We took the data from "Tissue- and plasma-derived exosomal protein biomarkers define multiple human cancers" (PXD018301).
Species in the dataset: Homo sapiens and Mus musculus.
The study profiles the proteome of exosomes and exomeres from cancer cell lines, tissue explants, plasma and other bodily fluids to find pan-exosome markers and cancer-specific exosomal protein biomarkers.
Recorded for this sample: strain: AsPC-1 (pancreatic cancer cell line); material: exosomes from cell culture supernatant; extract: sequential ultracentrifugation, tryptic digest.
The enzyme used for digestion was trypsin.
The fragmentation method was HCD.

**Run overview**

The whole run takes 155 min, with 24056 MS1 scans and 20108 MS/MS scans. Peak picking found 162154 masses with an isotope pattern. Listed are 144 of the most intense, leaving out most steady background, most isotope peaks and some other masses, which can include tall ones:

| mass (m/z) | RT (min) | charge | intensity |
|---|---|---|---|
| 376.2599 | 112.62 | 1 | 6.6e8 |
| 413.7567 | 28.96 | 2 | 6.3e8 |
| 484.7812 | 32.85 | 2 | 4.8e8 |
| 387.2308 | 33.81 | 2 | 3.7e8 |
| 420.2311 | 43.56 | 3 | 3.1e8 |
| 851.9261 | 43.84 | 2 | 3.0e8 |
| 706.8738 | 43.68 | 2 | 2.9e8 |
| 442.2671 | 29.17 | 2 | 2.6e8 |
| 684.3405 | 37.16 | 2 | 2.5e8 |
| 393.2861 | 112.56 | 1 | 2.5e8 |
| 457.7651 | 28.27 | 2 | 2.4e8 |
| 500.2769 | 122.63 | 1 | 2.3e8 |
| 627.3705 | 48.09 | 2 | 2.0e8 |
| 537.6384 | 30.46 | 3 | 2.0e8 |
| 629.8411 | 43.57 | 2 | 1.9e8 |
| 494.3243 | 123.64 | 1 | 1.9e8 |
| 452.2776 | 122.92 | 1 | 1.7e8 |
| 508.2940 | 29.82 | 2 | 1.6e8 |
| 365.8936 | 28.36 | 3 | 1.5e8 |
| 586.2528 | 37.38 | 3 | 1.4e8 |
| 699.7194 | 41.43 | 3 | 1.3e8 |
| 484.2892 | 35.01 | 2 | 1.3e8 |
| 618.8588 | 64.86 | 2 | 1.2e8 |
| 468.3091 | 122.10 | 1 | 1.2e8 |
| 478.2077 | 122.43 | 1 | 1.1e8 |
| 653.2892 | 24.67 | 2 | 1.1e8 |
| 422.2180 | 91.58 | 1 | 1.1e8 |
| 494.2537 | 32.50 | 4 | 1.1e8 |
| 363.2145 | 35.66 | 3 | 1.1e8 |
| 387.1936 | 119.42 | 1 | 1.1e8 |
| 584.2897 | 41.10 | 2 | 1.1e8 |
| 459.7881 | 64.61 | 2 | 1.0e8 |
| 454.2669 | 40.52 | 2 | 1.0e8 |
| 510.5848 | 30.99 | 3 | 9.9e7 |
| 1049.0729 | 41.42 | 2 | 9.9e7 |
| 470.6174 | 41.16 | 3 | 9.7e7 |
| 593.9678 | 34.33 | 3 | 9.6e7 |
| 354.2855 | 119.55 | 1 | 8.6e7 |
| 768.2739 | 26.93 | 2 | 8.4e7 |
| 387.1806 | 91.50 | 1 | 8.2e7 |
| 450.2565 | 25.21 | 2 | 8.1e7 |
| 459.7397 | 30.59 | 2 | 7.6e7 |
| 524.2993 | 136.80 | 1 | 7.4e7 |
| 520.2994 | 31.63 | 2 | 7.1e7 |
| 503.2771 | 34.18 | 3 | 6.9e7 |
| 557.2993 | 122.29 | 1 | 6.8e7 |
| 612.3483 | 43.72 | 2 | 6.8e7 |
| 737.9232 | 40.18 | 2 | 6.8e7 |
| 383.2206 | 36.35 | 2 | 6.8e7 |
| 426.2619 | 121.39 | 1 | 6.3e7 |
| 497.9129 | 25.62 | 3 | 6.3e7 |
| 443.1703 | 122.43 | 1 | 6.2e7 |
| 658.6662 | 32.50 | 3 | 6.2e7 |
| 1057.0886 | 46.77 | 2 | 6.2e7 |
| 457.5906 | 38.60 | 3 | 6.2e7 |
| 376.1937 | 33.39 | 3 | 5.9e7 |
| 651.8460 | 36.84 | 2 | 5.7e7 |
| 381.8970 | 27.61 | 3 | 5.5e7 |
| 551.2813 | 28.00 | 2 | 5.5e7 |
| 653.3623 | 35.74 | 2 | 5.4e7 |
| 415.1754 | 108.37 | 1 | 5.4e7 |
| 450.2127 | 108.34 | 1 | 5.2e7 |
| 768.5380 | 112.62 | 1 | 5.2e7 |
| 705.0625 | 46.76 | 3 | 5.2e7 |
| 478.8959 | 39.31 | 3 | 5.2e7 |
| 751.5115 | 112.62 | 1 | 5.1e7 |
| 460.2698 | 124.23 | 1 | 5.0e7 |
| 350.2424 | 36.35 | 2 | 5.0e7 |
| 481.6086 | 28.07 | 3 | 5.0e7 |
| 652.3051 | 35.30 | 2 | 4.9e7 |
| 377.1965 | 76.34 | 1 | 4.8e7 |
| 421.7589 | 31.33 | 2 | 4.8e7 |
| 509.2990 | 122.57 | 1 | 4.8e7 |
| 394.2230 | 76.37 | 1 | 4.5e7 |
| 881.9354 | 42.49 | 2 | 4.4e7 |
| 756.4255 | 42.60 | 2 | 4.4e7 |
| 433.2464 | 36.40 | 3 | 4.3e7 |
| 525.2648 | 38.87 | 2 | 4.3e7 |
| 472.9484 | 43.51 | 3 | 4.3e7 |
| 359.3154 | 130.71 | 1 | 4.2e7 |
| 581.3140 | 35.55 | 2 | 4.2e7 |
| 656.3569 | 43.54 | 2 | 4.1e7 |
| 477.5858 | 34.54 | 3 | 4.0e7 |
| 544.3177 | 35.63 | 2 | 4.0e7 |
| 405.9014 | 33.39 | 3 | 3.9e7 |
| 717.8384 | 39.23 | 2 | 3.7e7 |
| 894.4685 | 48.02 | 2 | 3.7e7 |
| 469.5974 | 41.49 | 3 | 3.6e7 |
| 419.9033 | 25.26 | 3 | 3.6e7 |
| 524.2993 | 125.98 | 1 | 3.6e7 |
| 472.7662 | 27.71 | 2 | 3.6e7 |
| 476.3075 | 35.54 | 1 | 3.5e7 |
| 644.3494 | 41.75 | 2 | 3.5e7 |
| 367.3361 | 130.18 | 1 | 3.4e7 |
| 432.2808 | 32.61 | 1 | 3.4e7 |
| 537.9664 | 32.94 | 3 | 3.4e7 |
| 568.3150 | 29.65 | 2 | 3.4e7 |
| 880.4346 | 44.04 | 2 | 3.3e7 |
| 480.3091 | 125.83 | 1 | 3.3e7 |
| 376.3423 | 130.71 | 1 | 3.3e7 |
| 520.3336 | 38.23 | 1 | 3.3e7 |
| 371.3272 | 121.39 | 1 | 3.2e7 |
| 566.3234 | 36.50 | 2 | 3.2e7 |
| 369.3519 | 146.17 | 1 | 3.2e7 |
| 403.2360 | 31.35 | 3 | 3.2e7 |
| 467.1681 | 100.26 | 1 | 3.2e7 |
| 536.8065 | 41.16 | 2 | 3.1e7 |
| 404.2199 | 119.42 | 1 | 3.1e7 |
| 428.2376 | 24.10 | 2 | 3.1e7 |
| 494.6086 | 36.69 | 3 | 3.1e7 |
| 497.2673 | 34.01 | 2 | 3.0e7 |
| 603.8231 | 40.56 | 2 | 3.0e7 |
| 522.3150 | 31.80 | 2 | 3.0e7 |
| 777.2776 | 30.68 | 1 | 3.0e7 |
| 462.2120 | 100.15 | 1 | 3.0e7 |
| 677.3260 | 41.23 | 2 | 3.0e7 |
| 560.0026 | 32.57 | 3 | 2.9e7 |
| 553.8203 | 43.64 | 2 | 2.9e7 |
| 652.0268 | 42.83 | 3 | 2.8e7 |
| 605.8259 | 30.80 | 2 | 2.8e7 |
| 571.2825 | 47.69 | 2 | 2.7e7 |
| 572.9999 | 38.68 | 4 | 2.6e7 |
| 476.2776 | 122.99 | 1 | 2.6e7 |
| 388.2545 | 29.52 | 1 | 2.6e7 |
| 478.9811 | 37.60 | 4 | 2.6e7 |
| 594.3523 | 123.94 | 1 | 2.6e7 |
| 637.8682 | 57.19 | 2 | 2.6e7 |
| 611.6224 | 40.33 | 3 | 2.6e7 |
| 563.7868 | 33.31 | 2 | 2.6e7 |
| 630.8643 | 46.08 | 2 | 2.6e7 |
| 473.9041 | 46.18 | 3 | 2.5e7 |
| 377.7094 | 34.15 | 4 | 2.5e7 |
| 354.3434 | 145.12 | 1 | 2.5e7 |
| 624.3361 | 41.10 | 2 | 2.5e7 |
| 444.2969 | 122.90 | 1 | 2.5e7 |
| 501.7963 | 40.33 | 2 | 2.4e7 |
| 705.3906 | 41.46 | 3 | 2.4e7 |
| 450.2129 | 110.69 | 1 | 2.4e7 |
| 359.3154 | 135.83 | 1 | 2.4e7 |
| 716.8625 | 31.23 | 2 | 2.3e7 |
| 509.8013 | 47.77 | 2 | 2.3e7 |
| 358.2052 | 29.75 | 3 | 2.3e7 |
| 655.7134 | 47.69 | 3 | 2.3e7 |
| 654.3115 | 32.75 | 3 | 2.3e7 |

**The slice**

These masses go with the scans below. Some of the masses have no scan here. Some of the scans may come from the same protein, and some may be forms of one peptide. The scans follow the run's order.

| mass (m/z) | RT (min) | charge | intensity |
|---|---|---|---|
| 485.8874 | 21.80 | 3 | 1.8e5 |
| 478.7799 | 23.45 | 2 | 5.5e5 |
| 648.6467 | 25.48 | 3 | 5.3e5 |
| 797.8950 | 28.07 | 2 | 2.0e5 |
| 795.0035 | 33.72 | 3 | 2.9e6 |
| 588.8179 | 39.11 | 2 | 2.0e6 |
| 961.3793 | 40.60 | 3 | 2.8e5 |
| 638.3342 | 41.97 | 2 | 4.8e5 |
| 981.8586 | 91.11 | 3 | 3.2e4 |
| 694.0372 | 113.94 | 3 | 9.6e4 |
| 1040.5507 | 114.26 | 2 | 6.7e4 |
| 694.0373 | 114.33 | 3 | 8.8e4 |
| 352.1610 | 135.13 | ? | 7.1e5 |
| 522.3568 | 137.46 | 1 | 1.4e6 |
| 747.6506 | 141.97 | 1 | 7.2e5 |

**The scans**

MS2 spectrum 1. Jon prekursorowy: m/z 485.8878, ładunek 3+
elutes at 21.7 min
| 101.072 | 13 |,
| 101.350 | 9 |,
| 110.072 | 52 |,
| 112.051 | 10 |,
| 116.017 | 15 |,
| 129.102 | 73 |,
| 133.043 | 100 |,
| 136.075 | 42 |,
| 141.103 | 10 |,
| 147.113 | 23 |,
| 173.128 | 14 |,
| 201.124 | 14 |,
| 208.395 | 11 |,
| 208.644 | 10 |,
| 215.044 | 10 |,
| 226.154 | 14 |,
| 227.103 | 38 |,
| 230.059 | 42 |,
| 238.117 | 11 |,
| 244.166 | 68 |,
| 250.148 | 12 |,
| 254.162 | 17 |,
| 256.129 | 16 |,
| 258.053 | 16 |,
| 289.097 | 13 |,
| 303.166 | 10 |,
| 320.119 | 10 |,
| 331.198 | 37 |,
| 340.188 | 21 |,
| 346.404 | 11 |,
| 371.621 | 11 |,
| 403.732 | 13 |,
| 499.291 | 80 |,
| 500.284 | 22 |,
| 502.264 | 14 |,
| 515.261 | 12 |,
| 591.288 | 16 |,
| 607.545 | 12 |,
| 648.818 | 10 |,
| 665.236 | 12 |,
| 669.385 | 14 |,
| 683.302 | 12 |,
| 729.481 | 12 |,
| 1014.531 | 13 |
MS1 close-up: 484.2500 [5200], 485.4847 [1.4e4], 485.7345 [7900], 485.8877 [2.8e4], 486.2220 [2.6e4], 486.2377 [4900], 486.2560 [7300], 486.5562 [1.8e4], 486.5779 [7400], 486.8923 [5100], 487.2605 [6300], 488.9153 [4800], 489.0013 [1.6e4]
Peak identities:
147.113: y1 +K
244.166: y2 +P
331.198: y3 +S
499.291: y5 +PA
250.148: y5++
669.385: y7 +GI
403.732: y8++ +H
591.288: y11++ +C(+57.02)QS
129.102: y1-H2O
226.154: y2-H2O
502.264: y10-H2O++
258.053: b2-NH3
133.043: a1
238.117: int(PAS-H2O)
256.129: int(PAS)
289.097: int(C(+57.02)Q)
101.072: Imm-Q
110.072: Imm-H
Leading candidate: C(+57.02)NC(+57.02)QSHGIPASPK (prob. 99%)
From: Integrin beta-1 (Itgb1, P09055, Mus musculus)

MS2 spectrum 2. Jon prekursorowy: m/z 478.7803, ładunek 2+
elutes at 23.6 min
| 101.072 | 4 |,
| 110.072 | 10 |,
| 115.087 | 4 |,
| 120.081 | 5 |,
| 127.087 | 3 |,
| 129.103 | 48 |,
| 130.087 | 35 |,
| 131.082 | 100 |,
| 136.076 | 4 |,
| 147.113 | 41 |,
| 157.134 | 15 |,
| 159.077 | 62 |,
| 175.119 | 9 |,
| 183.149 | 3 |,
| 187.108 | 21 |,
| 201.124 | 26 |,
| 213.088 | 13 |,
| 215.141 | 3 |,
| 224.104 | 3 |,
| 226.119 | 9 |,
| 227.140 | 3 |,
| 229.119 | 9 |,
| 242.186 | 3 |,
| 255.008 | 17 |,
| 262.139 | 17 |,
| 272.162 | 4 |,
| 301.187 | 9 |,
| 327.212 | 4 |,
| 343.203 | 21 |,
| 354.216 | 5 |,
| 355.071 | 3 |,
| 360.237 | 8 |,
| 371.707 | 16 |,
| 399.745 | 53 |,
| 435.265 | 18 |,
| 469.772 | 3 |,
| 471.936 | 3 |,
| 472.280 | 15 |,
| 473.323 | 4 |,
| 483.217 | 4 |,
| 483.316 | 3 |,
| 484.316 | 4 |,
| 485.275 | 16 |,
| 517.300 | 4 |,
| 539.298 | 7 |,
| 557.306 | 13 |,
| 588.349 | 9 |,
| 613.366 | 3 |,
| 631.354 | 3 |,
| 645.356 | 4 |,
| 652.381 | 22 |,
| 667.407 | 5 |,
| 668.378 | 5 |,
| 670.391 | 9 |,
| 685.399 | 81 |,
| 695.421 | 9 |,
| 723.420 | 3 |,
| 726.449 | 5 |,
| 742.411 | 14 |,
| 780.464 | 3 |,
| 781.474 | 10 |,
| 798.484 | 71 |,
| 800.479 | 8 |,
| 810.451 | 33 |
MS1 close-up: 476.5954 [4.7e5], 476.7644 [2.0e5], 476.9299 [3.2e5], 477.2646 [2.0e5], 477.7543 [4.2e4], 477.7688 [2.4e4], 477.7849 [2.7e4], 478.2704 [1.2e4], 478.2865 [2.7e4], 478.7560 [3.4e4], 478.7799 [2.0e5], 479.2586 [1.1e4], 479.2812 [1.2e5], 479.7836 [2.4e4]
Peak identities:
147.113: y1 +K
262.139: y2 +D
472.280: y4 +PL
685.399: y6 +GR
343.203: y6++
798.484: y7 +L
399.745: y7++
435.265: y8++ +A
159.077: b2 +SA
272.162: b3 +L
695.421: b7
810.451: b8 +D
129.103: y1-H2O
130.087: y1-NH3
668.378: y6-NH3
131.082: a2
469.772: precursor-H2O++
201.124: int(LD-CO)
229.119: int(LD)
327.212: int(LGR)
Leading candidate: SALGRPLDK (prob. 99%)
From: Programmed cell death 6-interacting protein (Pdcd6ip, Q9WU78, Mus musculus)

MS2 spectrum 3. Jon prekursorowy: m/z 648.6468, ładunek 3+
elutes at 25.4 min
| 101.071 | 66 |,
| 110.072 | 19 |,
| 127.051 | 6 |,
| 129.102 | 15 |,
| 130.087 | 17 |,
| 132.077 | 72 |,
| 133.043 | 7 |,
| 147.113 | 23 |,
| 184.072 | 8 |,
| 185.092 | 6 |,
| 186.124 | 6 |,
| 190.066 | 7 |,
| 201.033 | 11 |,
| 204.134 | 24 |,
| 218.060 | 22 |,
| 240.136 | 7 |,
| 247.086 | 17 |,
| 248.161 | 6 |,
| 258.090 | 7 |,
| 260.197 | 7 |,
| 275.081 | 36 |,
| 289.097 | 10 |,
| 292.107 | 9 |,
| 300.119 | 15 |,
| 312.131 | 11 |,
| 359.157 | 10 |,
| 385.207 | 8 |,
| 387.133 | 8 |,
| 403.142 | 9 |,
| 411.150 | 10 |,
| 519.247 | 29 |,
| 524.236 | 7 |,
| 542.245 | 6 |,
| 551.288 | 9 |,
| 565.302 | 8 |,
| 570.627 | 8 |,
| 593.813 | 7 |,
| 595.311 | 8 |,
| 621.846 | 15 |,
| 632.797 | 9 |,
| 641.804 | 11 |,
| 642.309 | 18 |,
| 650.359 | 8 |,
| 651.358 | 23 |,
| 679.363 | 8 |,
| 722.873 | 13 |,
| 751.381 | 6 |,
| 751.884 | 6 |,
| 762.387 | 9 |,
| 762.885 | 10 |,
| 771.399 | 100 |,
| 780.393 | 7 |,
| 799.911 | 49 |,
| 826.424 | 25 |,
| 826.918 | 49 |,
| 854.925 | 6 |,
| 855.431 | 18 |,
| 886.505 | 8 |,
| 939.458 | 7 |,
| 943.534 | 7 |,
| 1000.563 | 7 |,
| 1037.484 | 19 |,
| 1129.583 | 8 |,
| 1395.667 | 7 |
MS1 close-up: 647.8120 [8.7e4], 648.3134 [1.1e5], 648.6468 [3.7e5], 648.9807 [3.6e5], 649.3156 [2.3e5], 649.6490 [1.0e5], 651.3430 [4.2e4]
Peak identities:
147.113: y1 +K
260.197: y2 +I
886.505: y8
1000.563: y9 +N
1129.583: y10 +E
565.302: y10++
621.846: y11++ +I
679.363: y12++ +D
722.873: y13++ +S
771.399: y14++ +P
275.081: b2 +(+57.02)-GC(+57.02)
403.142: b3 +Q
129.102: y1-H2O
130.087: y1-NH3
762.387: y14-H2O++
762.885: y14-NH3++
826.424: y15-H2O++
826.918: y15-NH3++
247.086: a2
300.119: int(PSD)
542.245: int(PSDIE)
101.071: Imm-Q
133.043: Imm-C(cam)
Leading candidate: (+57.02)-GC(+57.02)QPSDIENPRGSQTIK (prob. 60%)
From: Integrin beta-1 (Itgb1, P09055, Mus musculus), if the peptide is right

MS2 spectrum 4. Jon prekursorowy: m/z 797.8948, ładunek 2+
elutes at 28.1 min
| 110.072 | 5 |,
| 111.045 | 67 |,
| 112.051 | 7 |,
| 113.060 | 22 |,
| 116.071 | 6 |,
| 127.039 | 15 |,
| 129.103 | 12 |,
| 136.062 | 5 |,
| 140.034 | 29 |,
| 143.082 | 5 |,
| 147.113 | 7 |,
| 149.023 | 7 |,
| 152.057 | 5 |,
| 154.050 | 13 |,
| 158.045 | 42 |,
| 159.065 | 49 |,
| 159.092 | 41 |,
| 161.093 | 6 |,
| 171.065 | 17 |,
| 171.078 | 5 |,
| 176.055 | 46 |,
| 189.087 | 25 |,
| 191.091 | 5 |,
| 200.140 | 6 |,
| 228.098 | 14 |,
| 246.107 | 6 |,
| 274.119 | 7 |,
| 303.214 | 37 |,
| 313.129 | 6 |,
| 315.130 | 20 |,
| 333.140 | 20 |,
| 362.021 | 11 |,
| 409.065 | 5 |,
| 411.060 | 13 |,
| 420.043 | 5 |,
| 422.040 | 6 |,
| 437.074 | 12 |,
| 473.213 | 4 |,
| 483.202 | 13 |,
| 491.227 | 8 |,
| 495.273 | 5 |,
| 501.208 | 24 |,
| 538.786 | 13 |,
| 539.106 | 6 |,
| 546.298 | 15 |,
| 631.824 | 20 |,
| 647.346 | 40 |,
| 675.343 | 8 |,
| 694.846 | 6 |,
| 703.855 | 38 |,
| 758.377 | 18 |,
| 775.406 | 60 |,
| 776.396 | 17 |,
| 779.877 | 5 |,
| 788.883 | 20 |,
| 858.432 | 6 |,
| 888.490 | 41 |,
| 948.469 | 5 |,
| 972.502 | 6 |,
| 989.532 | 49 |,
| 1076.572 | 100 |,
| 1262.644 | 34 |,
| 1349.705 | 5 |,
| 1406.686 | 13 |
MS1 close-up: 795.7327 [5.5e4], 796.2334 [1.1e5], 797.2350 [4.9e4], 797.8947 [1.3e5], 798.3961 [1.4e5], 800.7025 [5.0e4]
Peak identities:
147.113: y1 +K
775.406: y6
888.490: y7 +L
989.532: y8 +T
495.273: y8++
1076.572: y9 +S
538.786: y9++
1262.644: y10 +W
631.824: y10++
675.343: y11++ +S
1406.686: y12 +G
703.855: y12++
189.087: b2 +ST
246.107: b3 +G
333.140: b4 +S
948.469: b9
129.103: y1-H2O
758.377: y6-NH3
972.502: y8-NH3
694.846: y12-H2O++
171.078: b2-H2O
228.098: b3-H2O
315.130: b4-H2O
501.208: b5-H2O
161.093: a2
788.883: precursor-H2O++
274.119: int(SW)
159.092: Imm-W
Leading candidate: STGSWSTLKT(+27.99)QDQK (prob. 60%) / STGSWSTLK(+27.99)TQDQK (prob. 20%)
The site of the modification is ambiguous.
From: Complement factor B (CFB, P00751, Homo sapiens)

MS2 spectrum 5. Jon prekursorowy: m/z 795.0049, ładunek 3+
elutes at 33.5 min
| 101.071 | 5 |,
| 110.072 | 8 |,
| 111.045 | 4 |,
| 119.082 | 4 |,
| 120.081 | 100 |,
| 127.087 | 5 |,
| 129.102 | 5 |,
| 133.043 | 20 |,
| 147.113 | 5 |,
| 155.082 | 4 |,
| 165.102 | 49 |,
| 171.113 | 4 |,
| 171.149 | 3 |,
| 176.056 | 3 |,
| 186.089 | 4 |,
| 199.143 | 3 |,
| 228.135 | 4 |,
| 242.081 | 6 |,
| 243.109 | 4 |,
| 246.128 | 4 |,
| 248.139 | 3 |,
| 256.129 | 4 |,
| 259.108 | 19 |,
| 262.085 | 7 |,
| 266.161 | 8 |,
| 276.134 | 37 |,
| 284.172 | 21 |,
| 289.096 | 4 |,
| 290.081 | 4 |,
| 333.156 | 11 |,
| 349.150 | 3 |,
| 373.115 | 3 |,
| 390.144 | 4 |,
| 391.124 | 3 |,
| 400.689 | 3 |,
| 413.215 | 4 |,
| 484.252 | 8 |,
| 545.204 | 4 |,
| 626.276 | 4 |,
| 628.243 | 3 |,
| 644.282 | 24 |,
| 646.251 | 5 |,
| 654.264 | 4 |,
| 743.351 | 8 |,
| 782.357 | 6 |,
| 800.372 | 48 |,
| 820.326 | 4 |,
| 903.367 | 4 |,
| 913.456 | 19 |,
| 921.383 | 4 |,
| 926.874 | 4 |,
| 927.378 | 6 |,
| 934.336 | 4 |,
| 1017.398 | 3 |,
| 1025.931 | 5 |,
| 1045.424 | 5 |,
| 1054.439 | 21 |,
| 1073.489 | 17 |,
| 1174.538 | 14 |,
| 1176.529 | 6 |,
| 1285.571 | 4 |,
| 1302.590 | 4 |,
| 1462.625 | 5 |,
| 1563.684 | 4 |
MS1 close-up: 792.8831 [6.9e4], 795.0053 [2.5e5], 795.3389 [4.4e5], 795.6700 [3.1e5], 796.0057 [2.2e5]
Peak identities:
147.113: y1 +K
284.172: y2 +H
413.215: y3 +E
484.252: y4 +A
644.282: y5 +C(+57.02)
743.351: y6 +V
800.372: y7 +G
400.689: y7++
913.456: y8 +L
1073.489: y9 +C(+57.02)
1174.538: y10 +T
1302.590: y11 +Q
1462.625: y12 +C(+57.02)
1563.684: y13 +T
926.874: y15++ +C(+57.02)E
1025.931: y17++ +PT
1054.439: y18++ +G
276.134: b2 +FQ
333.156: b3 +G
820.326: b7
921.383: b8 +T
129.102: y1-H2O
266.161: y2-H2O
626.276: y5-H2O
782.357: y7-H2O
1285.571: y11-NH3
1045.424: y18-H2O++
259.108: b2-NH3
903.367: b8-H2O
248.139: a2
127.087: int(GP-CO)
155.082: int(GP)
171.113: int(LG)
186.089: int(QG)
256.129: int(GPT)
262.085: int(TC(+57.02))
289.096: int(C(+57.02)Q)
290.081: int(C(+57.02)E)
390.144: int(TC(+57.02)Q)
101.071: Imm-Q
110.072: Imm-H
120.081: Imm-F
133.043: Imm-C(cam)
927.378: y15++ M+1
Leading candidate: FQGPTC(+57.02)ETC(+57.02)QTC(+57.02)LGVC(+57.02)AEHK (prob. 99%)
From: Integrin beta-1 (Itgb1, P09055, Mus musculus)

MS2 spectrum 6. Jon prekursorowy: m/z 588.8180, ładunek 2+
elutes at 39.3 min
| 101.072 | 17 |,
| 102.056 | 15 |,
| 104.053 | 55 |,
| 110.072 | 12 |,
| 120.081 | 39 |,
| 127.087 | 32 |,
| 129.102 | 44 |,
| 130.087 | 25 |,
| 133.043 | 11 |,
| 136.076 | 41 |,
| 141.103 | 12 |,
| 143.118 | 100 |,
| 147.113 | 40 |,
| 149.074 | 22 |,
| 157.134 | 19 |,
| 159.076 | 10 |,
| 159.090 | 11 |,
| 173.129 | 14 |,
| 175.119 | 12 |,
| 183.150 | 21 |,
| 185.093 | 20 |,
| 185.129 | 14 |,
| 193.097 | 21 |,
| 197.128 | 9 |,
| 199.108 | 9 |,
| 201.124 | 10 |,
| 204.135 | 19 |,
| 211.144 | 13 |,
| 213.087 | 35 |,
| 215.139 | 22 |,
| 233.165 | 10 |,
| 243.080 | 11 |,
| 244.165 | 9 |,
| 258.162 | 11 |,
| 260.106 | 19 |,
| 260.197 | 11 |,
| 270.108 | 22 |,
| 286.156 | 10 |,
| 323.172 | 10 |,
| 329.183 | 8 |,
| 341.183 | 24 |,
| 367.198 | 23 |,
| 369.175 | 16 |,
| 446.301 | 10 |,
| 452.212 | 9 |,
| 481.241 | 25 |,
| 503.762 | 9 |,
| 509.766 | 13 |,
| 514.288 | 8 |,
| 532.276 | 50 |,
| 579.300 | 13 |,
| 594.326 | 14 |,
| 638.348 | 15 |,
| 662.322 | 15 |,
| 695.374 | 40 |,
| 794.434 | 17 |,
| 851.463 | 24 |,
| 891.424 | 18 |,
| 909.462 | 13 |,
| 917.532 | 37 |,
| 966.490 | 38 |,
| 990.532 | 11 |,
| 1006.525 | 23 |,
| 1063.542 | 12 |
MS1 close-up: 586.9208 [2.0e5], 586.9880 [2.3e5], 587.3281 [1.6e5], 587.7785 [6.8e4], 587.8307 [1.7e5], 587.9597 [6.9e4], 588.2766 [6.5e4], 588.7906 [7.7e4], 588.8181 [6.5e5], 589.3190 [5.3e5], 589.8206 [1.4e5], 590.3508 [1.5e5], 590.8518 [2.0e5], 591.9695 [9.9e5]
Peak identities: -
Leading candidate: no confident match

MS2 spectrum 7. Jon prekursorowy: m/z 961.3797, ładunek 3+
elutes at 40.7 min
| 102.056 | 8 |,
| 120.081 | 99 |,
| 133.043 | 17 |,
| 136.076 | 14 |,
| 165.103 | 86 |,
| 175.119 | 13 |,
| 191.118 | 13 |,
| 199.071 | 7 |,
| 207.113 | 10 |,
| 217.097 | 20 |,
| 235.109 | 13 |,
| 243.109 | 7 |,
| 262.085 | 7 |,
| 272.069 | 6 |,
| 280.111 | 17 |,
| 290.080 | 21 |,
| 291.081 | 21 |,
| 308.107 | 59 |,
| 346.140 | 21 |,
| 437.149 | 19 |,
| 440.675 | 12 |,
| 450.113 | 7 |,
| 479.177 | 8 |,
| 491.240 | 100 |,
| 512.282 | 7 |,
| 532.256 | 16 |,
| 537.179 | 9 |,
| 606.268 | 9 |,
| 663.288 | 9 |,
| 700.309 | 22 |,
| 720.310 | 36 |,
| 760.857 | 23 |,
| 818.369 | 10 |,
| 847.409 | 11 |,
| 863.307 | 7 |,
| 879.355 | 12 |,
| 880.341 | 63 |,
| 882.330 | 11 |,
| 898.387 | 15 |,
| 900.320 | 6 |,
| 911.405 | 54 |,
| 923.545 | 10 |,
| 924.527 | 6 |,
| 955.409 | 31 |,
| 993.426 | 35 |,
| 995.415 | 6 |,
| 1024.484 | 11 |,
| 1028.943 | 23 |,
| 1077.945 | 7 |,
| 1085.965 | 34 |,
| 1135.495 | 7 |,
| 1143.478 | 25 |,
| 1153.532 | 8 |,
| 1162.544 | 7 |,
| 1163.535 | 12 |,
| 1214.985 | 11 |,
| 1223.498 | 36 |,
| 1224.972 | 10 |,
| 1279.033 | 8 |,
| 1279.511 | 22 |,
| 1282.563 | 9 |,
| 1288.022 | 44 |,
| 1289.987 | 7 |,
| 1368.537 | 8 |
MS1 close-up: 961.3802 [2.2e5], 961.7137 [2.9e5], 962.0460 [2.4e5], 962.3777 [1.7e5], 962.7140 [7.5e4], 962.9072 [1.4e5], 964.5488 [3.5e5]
Peak identities:
175.119: y1 +R
491.240: y4 +GVC(+57.02)
606.268: y5 +N(+0.98)
663.288: y6 +G
720.310: y7 +G
880.341: y8 +C(+57.02)
440.675: y8++
993.426: y9 +I
1163.535: y11 +GL
760.857: y14++ +RSN
818.369: y15++ +D
898.387: y16++ +C(+57.02)
955.409: y17++ +N
1028.943: y18++ +F
1085.965: y19++ +N
1143.478: y20++ +D
1223.498: y21++ +C(+57.02)
1288.022: y22++ +E
308.107: b2 +FC(+57.02)
437.149: b3 +E
863.307: y8-NH3
1214.985: y21-NH3++
1279.511: y22-NH3++
280.111: a2
262.085: int(C(+57.02)E-CO)
272.069: int(C(+57.02)E-H2O)
290.080: int(C(+57.02)E)
450.113: int(C(+57.02)EC(+57.02))
537.179: int(C(+57.02)DNF)
102.056: Imm-E
120.081: Imm-F
133.043: Imm-C(cam)
Leading candidate: FC(+57.02)EC(+57.02)DNFNC(+57.02)DRSNGLIC(+57.02)GGN(+0.98)GVC(+57.02)R (prob. 99%)
From: Integrin beta-1 (Itgb1, P09055, Mus musculus)

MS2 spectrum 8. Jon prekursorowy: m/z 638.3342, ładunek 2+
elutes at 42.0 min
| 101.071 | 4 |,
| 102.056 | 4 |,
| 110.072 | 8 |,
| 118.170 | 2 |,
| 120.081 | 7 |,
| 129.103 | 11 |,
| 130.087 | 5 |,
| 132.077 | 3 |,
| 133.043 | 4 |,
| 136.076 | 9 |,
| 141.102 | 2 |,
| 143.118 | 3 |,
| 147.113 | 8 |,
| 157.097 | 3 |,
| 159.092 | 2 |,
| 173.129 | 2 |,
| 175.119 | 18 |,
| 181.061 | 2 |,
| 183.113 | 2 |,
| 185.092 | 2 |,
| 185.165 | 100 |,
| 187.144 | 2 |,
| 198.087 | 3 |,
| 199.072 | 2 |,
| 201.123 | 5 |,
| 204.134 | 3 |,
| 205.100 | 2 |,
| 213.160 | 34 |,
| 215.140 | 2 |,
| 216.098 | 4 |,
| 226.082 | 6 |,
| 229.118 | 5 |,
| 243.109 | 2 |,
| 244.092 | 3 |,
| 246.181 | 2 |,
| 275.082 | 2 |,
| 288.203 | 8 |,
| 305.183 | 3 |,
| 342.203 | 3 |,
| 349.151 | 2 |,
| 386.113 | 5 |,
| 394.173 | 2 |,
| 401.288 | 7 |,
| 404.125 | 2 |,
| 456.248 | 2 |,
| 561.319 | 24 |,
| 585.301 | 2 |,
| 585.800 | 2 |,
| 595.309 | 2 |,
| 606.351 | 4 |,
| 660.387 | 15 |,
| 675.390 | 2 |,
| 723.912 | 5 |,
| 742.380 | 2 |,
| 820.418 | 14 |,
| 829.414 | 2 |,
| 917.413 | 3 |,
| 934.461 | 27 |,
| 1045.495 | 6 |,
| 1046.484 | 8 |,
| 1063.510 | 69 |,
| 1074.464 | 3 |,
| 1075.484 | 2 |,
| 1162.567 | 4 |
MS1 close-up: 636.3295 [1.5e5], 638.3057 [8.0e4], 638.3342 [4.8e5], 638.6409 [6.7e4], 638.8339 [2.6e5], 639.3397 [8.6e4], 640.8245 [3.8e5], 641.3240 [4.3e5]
Peak identities:
175.119: y1 +R
288.203: y2 +L
401.288: y3 +L
561.319: y4 +C(+57.02)
660.387: y5 +V
820.418: y6 +C(+57.02)
934.461: y7 +N
1063.510: y8 +E
1162.567: y9 +V
213.160: b2 +LV
342.203: b3 +E
456.248: b4 +N
1045.495: y8-H2O
1046.484: y8-NH3
185.165: a2
201.123: int(VE-CO)
216.098: int(EN-CO)
226.082: int(EN-H2O)
229.118: int(VE)
244.092: int(EN)
275.082: int(NC(+57.02))
386.113: int(ENC(+57.02)-H2O)
404.125: int(ENC(+57.02))
102.056: Imm-E
133.043: Imm-C(cam)
Leading candidate: LVENC(+57.02)VC(+57.02)LLR (prob. 99%)
From: Catenin delta-1 (CTNND1, O60716, Homo sapiens)

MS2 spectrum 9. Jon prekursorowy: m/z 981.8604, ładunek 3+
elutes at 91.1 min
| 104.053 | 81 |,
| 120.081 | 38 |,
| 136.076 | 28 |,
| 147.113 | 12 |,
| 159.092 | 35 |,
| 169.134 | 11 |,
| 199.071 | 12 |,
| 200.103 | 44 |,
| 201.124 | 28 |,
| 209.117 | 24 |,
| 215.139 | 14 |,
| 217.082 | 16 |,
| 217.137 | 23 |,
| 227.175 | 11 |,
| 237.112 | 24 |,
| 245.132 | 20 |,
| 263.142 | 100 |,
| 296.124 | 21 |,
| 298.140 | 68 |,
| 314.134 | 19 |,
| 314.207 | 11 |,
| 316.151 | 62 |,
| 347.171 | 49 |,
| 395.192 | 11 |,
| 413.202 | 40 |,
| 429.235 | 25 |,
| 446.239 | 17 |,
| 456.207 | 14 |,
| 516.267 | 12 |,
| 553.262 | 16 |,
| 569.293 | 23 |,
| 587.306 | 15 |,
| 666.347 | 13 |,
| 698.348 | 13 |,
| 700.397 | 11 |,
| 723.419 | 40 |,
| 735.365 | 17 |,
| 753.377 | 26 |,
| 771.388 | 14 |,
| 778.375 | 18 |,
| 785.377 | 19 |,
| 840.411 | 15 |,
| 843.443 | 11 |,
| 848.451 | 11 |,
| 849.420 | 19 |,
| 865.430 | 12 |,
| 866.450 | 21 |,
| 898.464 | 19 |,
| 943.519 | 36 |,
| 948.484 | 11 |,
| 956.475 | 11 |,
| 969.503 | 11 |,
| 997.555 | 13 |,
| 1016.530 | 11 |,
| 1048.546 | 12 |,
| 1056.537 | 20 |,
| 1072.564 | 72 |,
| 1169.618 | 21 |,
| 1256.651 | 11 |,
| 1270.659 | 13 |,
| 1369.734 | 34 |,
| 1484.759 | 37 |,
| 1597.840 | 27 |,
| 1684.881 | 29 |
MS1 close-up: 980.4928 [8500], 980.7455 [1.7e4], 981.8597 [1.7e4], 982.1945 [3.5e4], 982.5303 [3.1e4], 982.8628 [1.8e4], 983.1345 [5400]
Peak identities:
263.142: y2 +ML
217.082: b2 +DT
316.151: b3 +V
429.235: b4 +L
516.267: b5 +S
587.306: b6 +A
943.519: b9 +LSR
1072.564: b10 +E
1169.618: b11 +P
1270.659: b12 +T
1369.734: b13 +V
1484.759: b14 +D
1597.840: b15 +I
1684.881: b16 +S
245.132: y2-H2O
199.071: b2-H2O
298.140: b3-H2O
569.293: b6-H2O
201.124: int(TV)
215.139: int(TL)
227.175: int(LI)
296.124: int(PDT-H2O)
314.134: int(PDT)
314.207: int(TVL)
413.202: int(PTVD)
104.053: Imm-M
Leading candidate: DTVLSALSREPTVDISPDTVGTLSLIML (prob. 99%)
From: Programmed cell death 6-interacting protein (Pdcd6ip, Q9WU78, Mus musculus)

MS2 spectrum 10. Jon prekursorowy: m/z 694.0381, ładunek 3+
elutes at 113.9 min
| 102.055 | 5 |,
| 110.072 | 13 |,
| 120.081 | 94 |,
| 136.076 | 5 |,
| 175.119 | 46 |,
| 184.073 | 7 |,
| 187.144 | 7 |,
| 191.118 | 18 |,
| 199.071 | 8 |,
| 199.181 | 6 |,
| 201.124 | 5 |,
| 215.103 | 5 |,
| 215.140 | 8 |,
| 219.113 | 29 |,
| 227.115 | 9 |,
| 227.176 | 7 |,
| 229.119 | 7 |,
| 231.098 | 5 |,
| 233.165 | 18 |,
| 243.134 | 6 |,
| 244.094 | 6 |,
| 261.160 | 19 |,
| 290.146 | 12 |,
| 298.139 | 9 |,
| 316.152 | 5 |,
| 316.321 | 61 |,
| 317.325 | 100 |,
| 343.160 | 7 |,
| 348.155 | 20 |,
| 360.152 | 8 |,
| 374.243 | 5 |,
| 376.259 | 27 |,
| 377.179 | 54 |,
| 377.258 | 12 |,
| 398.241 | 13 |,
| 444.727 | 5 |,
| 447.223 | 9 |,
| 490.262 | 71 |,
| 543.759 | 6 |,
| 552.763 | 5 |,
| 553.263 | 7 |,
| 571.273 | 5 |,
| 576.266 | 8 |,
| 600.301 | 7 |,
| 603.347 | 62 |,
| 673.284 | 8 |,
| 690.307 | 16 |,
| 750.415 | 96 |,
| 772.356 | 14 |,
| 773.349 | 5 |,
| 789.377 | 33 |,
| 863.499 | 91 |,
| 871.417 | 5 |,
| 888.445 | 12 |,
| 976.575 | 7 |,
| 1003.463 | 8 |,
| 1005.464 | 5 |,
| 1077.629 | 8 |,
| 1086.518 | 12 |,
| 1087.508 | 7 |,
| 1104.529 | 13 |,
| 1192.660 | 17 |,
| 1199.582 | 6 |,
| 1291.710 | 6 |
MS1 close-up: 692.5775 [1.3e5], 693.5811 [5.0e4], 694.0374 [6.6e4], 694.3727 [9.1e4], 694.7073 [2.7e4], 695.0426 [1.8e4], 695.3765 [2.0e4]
Peak identities:
175.119: y1 +R
290.146: y2 +N(+0.98)
377.179: y3 +S
490.262: y4 +L
603.347: y5 +L
750.415: y6 +F
863.499: y7 +L
976.575: y8 +I
1077.629: y9 +T
1192.660: y10 +D
219.113: b2 +FA
348.155: b3 +E
447.223: b4 +V
576.266: b5 +E
690.307: b6 +N
789.377: b7 +V
888.445: b8 +V
1003.463: b9 +D
1104.529: b10 +T
360.152: y3-NH3
673.284: b6-NH3
772.356: b7-NH3
871.417: b8-NH3
1086.518: b10-H2O
1199.582: b11-H2O
191.118: a2
187.144: int(TI-CO)
199.181: int(IL-CO)
201.124: int(LS)
215.103: int(VD)
215.140: int(TI)
227.176: int(IL)
229.119: int(EV)
233.165: int(LF-CO)
244.094: int(EN)
261.160: int(LF)
298.139: int(VDT-H2O)
316.152: int(VDT)
343.160: int(VEN)
374.243: int(ILF)
102.055: Imm-E
120.081: Imm-F
Leading candidate: FAEVENVVDTILFLLSN(+0.98)R (prob. 99%)
From: L-xylulose reductase (Dcxr, Q91X52, Mus musculus)

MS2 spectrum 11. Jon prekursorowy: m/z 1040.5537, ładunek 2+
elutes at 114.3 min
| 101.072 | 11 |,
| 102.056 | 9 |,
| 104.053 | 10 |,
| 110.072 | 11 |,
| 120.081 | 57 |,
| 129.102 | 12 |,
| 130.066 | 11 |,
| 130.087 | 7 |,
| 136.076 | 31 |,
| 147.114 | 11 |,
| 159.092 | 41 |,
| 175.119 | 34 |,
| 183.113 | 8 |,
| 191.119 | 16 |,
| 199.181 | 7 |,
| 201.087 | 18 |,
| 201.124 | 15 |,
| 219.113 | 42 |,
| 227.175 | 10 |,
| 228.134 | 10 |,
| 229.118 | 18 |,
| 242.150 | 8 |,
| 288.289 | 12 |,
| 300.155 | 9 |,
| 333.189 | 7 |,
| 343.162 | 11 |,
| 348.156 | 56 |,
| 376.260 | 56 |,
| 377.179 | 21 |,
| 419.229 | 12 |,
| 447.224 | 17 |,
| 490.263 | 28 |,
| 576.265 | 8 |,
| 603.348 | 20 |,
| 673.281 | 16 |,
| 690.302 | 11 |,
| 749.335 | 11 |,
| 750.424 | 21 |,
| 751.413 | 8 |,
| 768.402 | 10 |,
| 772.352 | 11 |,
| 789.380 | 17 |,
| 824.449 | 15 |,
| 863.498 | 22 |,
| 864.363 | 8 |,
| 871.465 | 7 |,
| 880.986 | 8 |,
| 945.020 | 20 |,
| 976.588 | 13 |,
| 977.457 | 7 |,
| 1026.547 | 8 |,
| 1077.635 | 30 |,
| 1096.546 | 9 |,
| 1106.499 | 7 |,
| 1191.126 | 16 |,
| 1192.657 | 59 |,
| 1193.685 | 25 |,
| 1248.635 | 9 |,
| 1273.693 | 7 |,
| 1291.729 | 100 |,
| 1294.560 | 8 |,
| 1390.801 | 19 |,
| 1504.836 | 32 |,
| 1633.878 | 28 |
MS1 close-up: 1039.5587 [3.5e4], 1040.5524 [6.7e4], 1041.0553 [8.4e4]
Same neutral mass as scan 10, at another charge and at about the same time. Shared peaks include that scan's y3, y4, y5, y6, y7, y8, y9 and y10.
Peak identities:
175.119: y1 +R
377.179: y3 +SN(+0.98)
490.263: y4 +L
603.348: y5 +L
750.424: y6 +F
863.498: y7 +L
976.588: y8 +I
1077.635: y9 +T
1192.657: y10 +D
1291.729: y11 +V
1390.801: y12 +V
1504.836: y13 +N
1633.878: y14 +E
219.113: b2 +FA
348.156: b3 +E
447.224: b4 +V
576.265: b5 +E
690.302: b6 +N
789.380: b7 +V
673.281: b6-NH3
772.352: b7-NH3
191.119: a2
419.229: a4
183.113: int(LS-H2O)
199.181: int(IL-CO)
201.087: int(AE)
201.124: int(LS)
227.175: int(IL)
229.118: int(EV)
300.155: int(AEV)
343.162: int(VEN)
102.056: Imm-E
120.081: Imm-F
Leading candidate: FAEVENVVDTILFLLSN(+0.98)R (prob. 98%)
From: L-xylulose reductase (Dcxr, Q91X52, Mus musculus)

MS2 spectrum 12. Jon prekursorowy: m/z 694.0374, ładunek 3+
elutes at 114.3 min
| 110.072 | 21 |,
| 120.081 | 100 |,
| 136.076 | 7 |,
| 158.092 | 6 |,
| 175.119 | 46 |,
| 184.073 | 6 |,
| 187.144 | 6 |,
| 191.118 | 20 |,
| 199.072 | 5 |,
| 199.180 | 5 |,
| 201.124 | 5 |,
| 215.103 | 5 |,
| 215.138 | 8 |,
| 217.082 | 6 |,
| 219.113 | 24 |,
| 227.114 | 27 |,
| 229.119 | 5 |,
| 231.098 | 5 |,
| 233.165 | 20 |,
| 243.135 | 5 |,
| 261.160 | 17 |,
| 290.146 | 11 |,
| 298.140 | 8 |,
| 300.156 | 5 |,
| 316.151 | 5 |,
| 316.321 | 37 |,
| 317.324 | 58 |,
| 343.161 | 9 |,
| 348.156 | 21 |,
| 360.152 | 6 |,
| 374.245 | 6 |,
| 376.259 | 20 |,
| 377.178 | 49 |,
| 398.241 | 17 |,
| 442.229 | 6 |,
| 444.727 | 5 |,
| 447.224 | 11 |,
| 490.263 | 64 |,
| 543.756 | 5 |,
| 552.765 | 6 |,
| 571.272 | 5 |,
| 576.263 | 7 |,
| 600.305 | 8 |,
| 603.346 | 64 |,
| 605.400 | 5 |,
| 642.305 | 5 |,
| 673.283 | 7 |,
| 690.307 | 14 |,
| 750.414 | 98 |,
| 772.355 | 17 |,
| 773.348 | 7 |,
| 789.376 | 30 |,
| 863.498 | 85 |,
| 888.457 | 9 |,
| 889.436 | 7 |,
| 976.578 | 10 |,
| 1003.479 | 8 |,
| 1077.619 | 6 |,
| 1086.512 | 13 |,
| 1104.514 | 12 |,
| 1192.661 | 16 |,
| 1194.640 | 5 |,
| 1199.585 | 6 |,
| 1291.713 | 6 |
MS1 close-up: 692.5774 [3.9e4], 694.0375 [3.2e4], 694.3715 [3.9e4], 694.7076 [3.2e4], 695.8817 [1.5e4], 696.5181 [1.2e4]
Same precursor as scan 10 and at about the same time. The peaks in common include that scan's y3, y4, y5, y6, y7, y8, y9 and y10.
Peak identities:
175.119: y1 +R
290.146: y2 +N(+0.98)
377.178: y3 +S
490.263: y4 +L
603.346: y5 +L
750.414: y6 +F
863.498: y7 +L
976.578: y8 +I
1077.619: y9 +T
1192.661: y10 +D
1291.713: y11 +V
219.113: b2 +FA
348.156: b3 +E
447.224: b4 +V
576.263: b5 +E
690.307: b6 +N
789.376: b7 +V
888.457: b8 +V
1003.479: b9 +D
1104.514: b10 +T
158.092: y1-NH3
360.152: y3-NH3
673.283: b6-NH3
772.355: b7-NH3
1086.512: b10-H2O
1199.585: b11-H2O
191.118: a2
187.144: int(TI-CO)
199.072: int(DT-H2O)
201.124: int(LS)
215.103: int(VD)
215.138: int(TI)
217.082: int(DT)
229.119: int(EV)
233.165: int(LF-CO)
261.160: int(LF)
298.140: int(VDT-H2O)
300.156: int(AEV)
316.151: int(VDT)
343.161: int(VEN)
374.245: int(ILF)
442.229: int(VENV)
120.081: Imm-F
Leading candidate: FAEVENVVDTILFLLSN(+0.98)R (prob. 99%)
From: L-xylulose reductase (Dcxr, Q91X52, Mus musculus)

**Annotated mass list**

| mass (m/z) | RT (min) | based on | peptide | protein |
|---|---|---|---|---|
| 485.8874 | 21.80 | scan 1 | C(+57.02)NC(+57.02)QSHGIPASPK | Itgb1 |
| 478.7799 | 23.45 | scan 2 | SALGRPLDK | Pdcd6ip |
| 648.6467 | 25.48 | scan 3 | (+57.02)-GC(+57.02)QPSDIENPRGSQTIK (uncertain) | Itgb1, if the peptide is right |
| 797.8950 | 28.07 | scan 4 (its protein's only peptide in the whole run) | STGSWSTLKT(+27.99)QDQK (site uncertain) | CFB (rests on one peptide) |
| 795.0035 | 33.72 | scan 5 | FQGPTC(+57.02)ETC(+57.02)QTC(+57.02)LGVC(+57.02)AEHK | Itgb1 |
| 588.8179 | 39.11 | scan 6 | unassigned | - |
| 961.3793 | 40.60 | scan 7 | FC(+57.02)EC(+57.02)DNFNC(+57.02)DRSNGLIC(+57.02)GGN(+0.98)GVC(+57.02)R | Itgb1 |
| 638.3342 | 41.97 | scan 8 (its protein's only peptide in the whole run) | LVENC(+57.02)VC(+57.02)LLR | CTNND1 (rests on one peptide) |
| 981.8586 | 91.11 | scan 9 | DTVLSALSREPTVDISPDTVGTLSLIML | Pdcd6ip |
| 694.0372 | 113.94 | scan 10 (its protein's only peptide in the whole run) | FAEVENVVDTILFLLSN(+0.98)R | Dcxr (rests on one peptide) |
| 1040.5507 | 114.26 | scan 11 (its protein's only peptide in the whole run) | FAEVENVVDTILFLLSN(+0.98)R | Dcxr (rests on one peptide) |
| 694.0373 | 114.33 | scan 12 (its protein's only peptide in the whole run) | FAEVENVVDTILFLLSN(+0.98)R | Dcxr (rests on one peptide) |
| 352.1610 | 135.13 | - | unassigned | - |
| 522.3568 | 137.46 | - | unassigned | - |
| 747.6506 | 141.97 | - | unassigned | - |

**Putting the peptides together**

- Scans 1, 5 and 7: 3 peptides of Integrin beta-1 (Itgb1, P09055, Mus musculus). These scans cover residues 464-476, 552-575 and 625-644 of its 798 residues. Scan 3 may belong here too.
- Scans 2 and 9: 2 peptides of Programmed cell death 6-interacting protein (Pdcd6ip, Q9WU78, Mus musculus). These scans cover residues 52-60 and 165-192 of its 869 residues.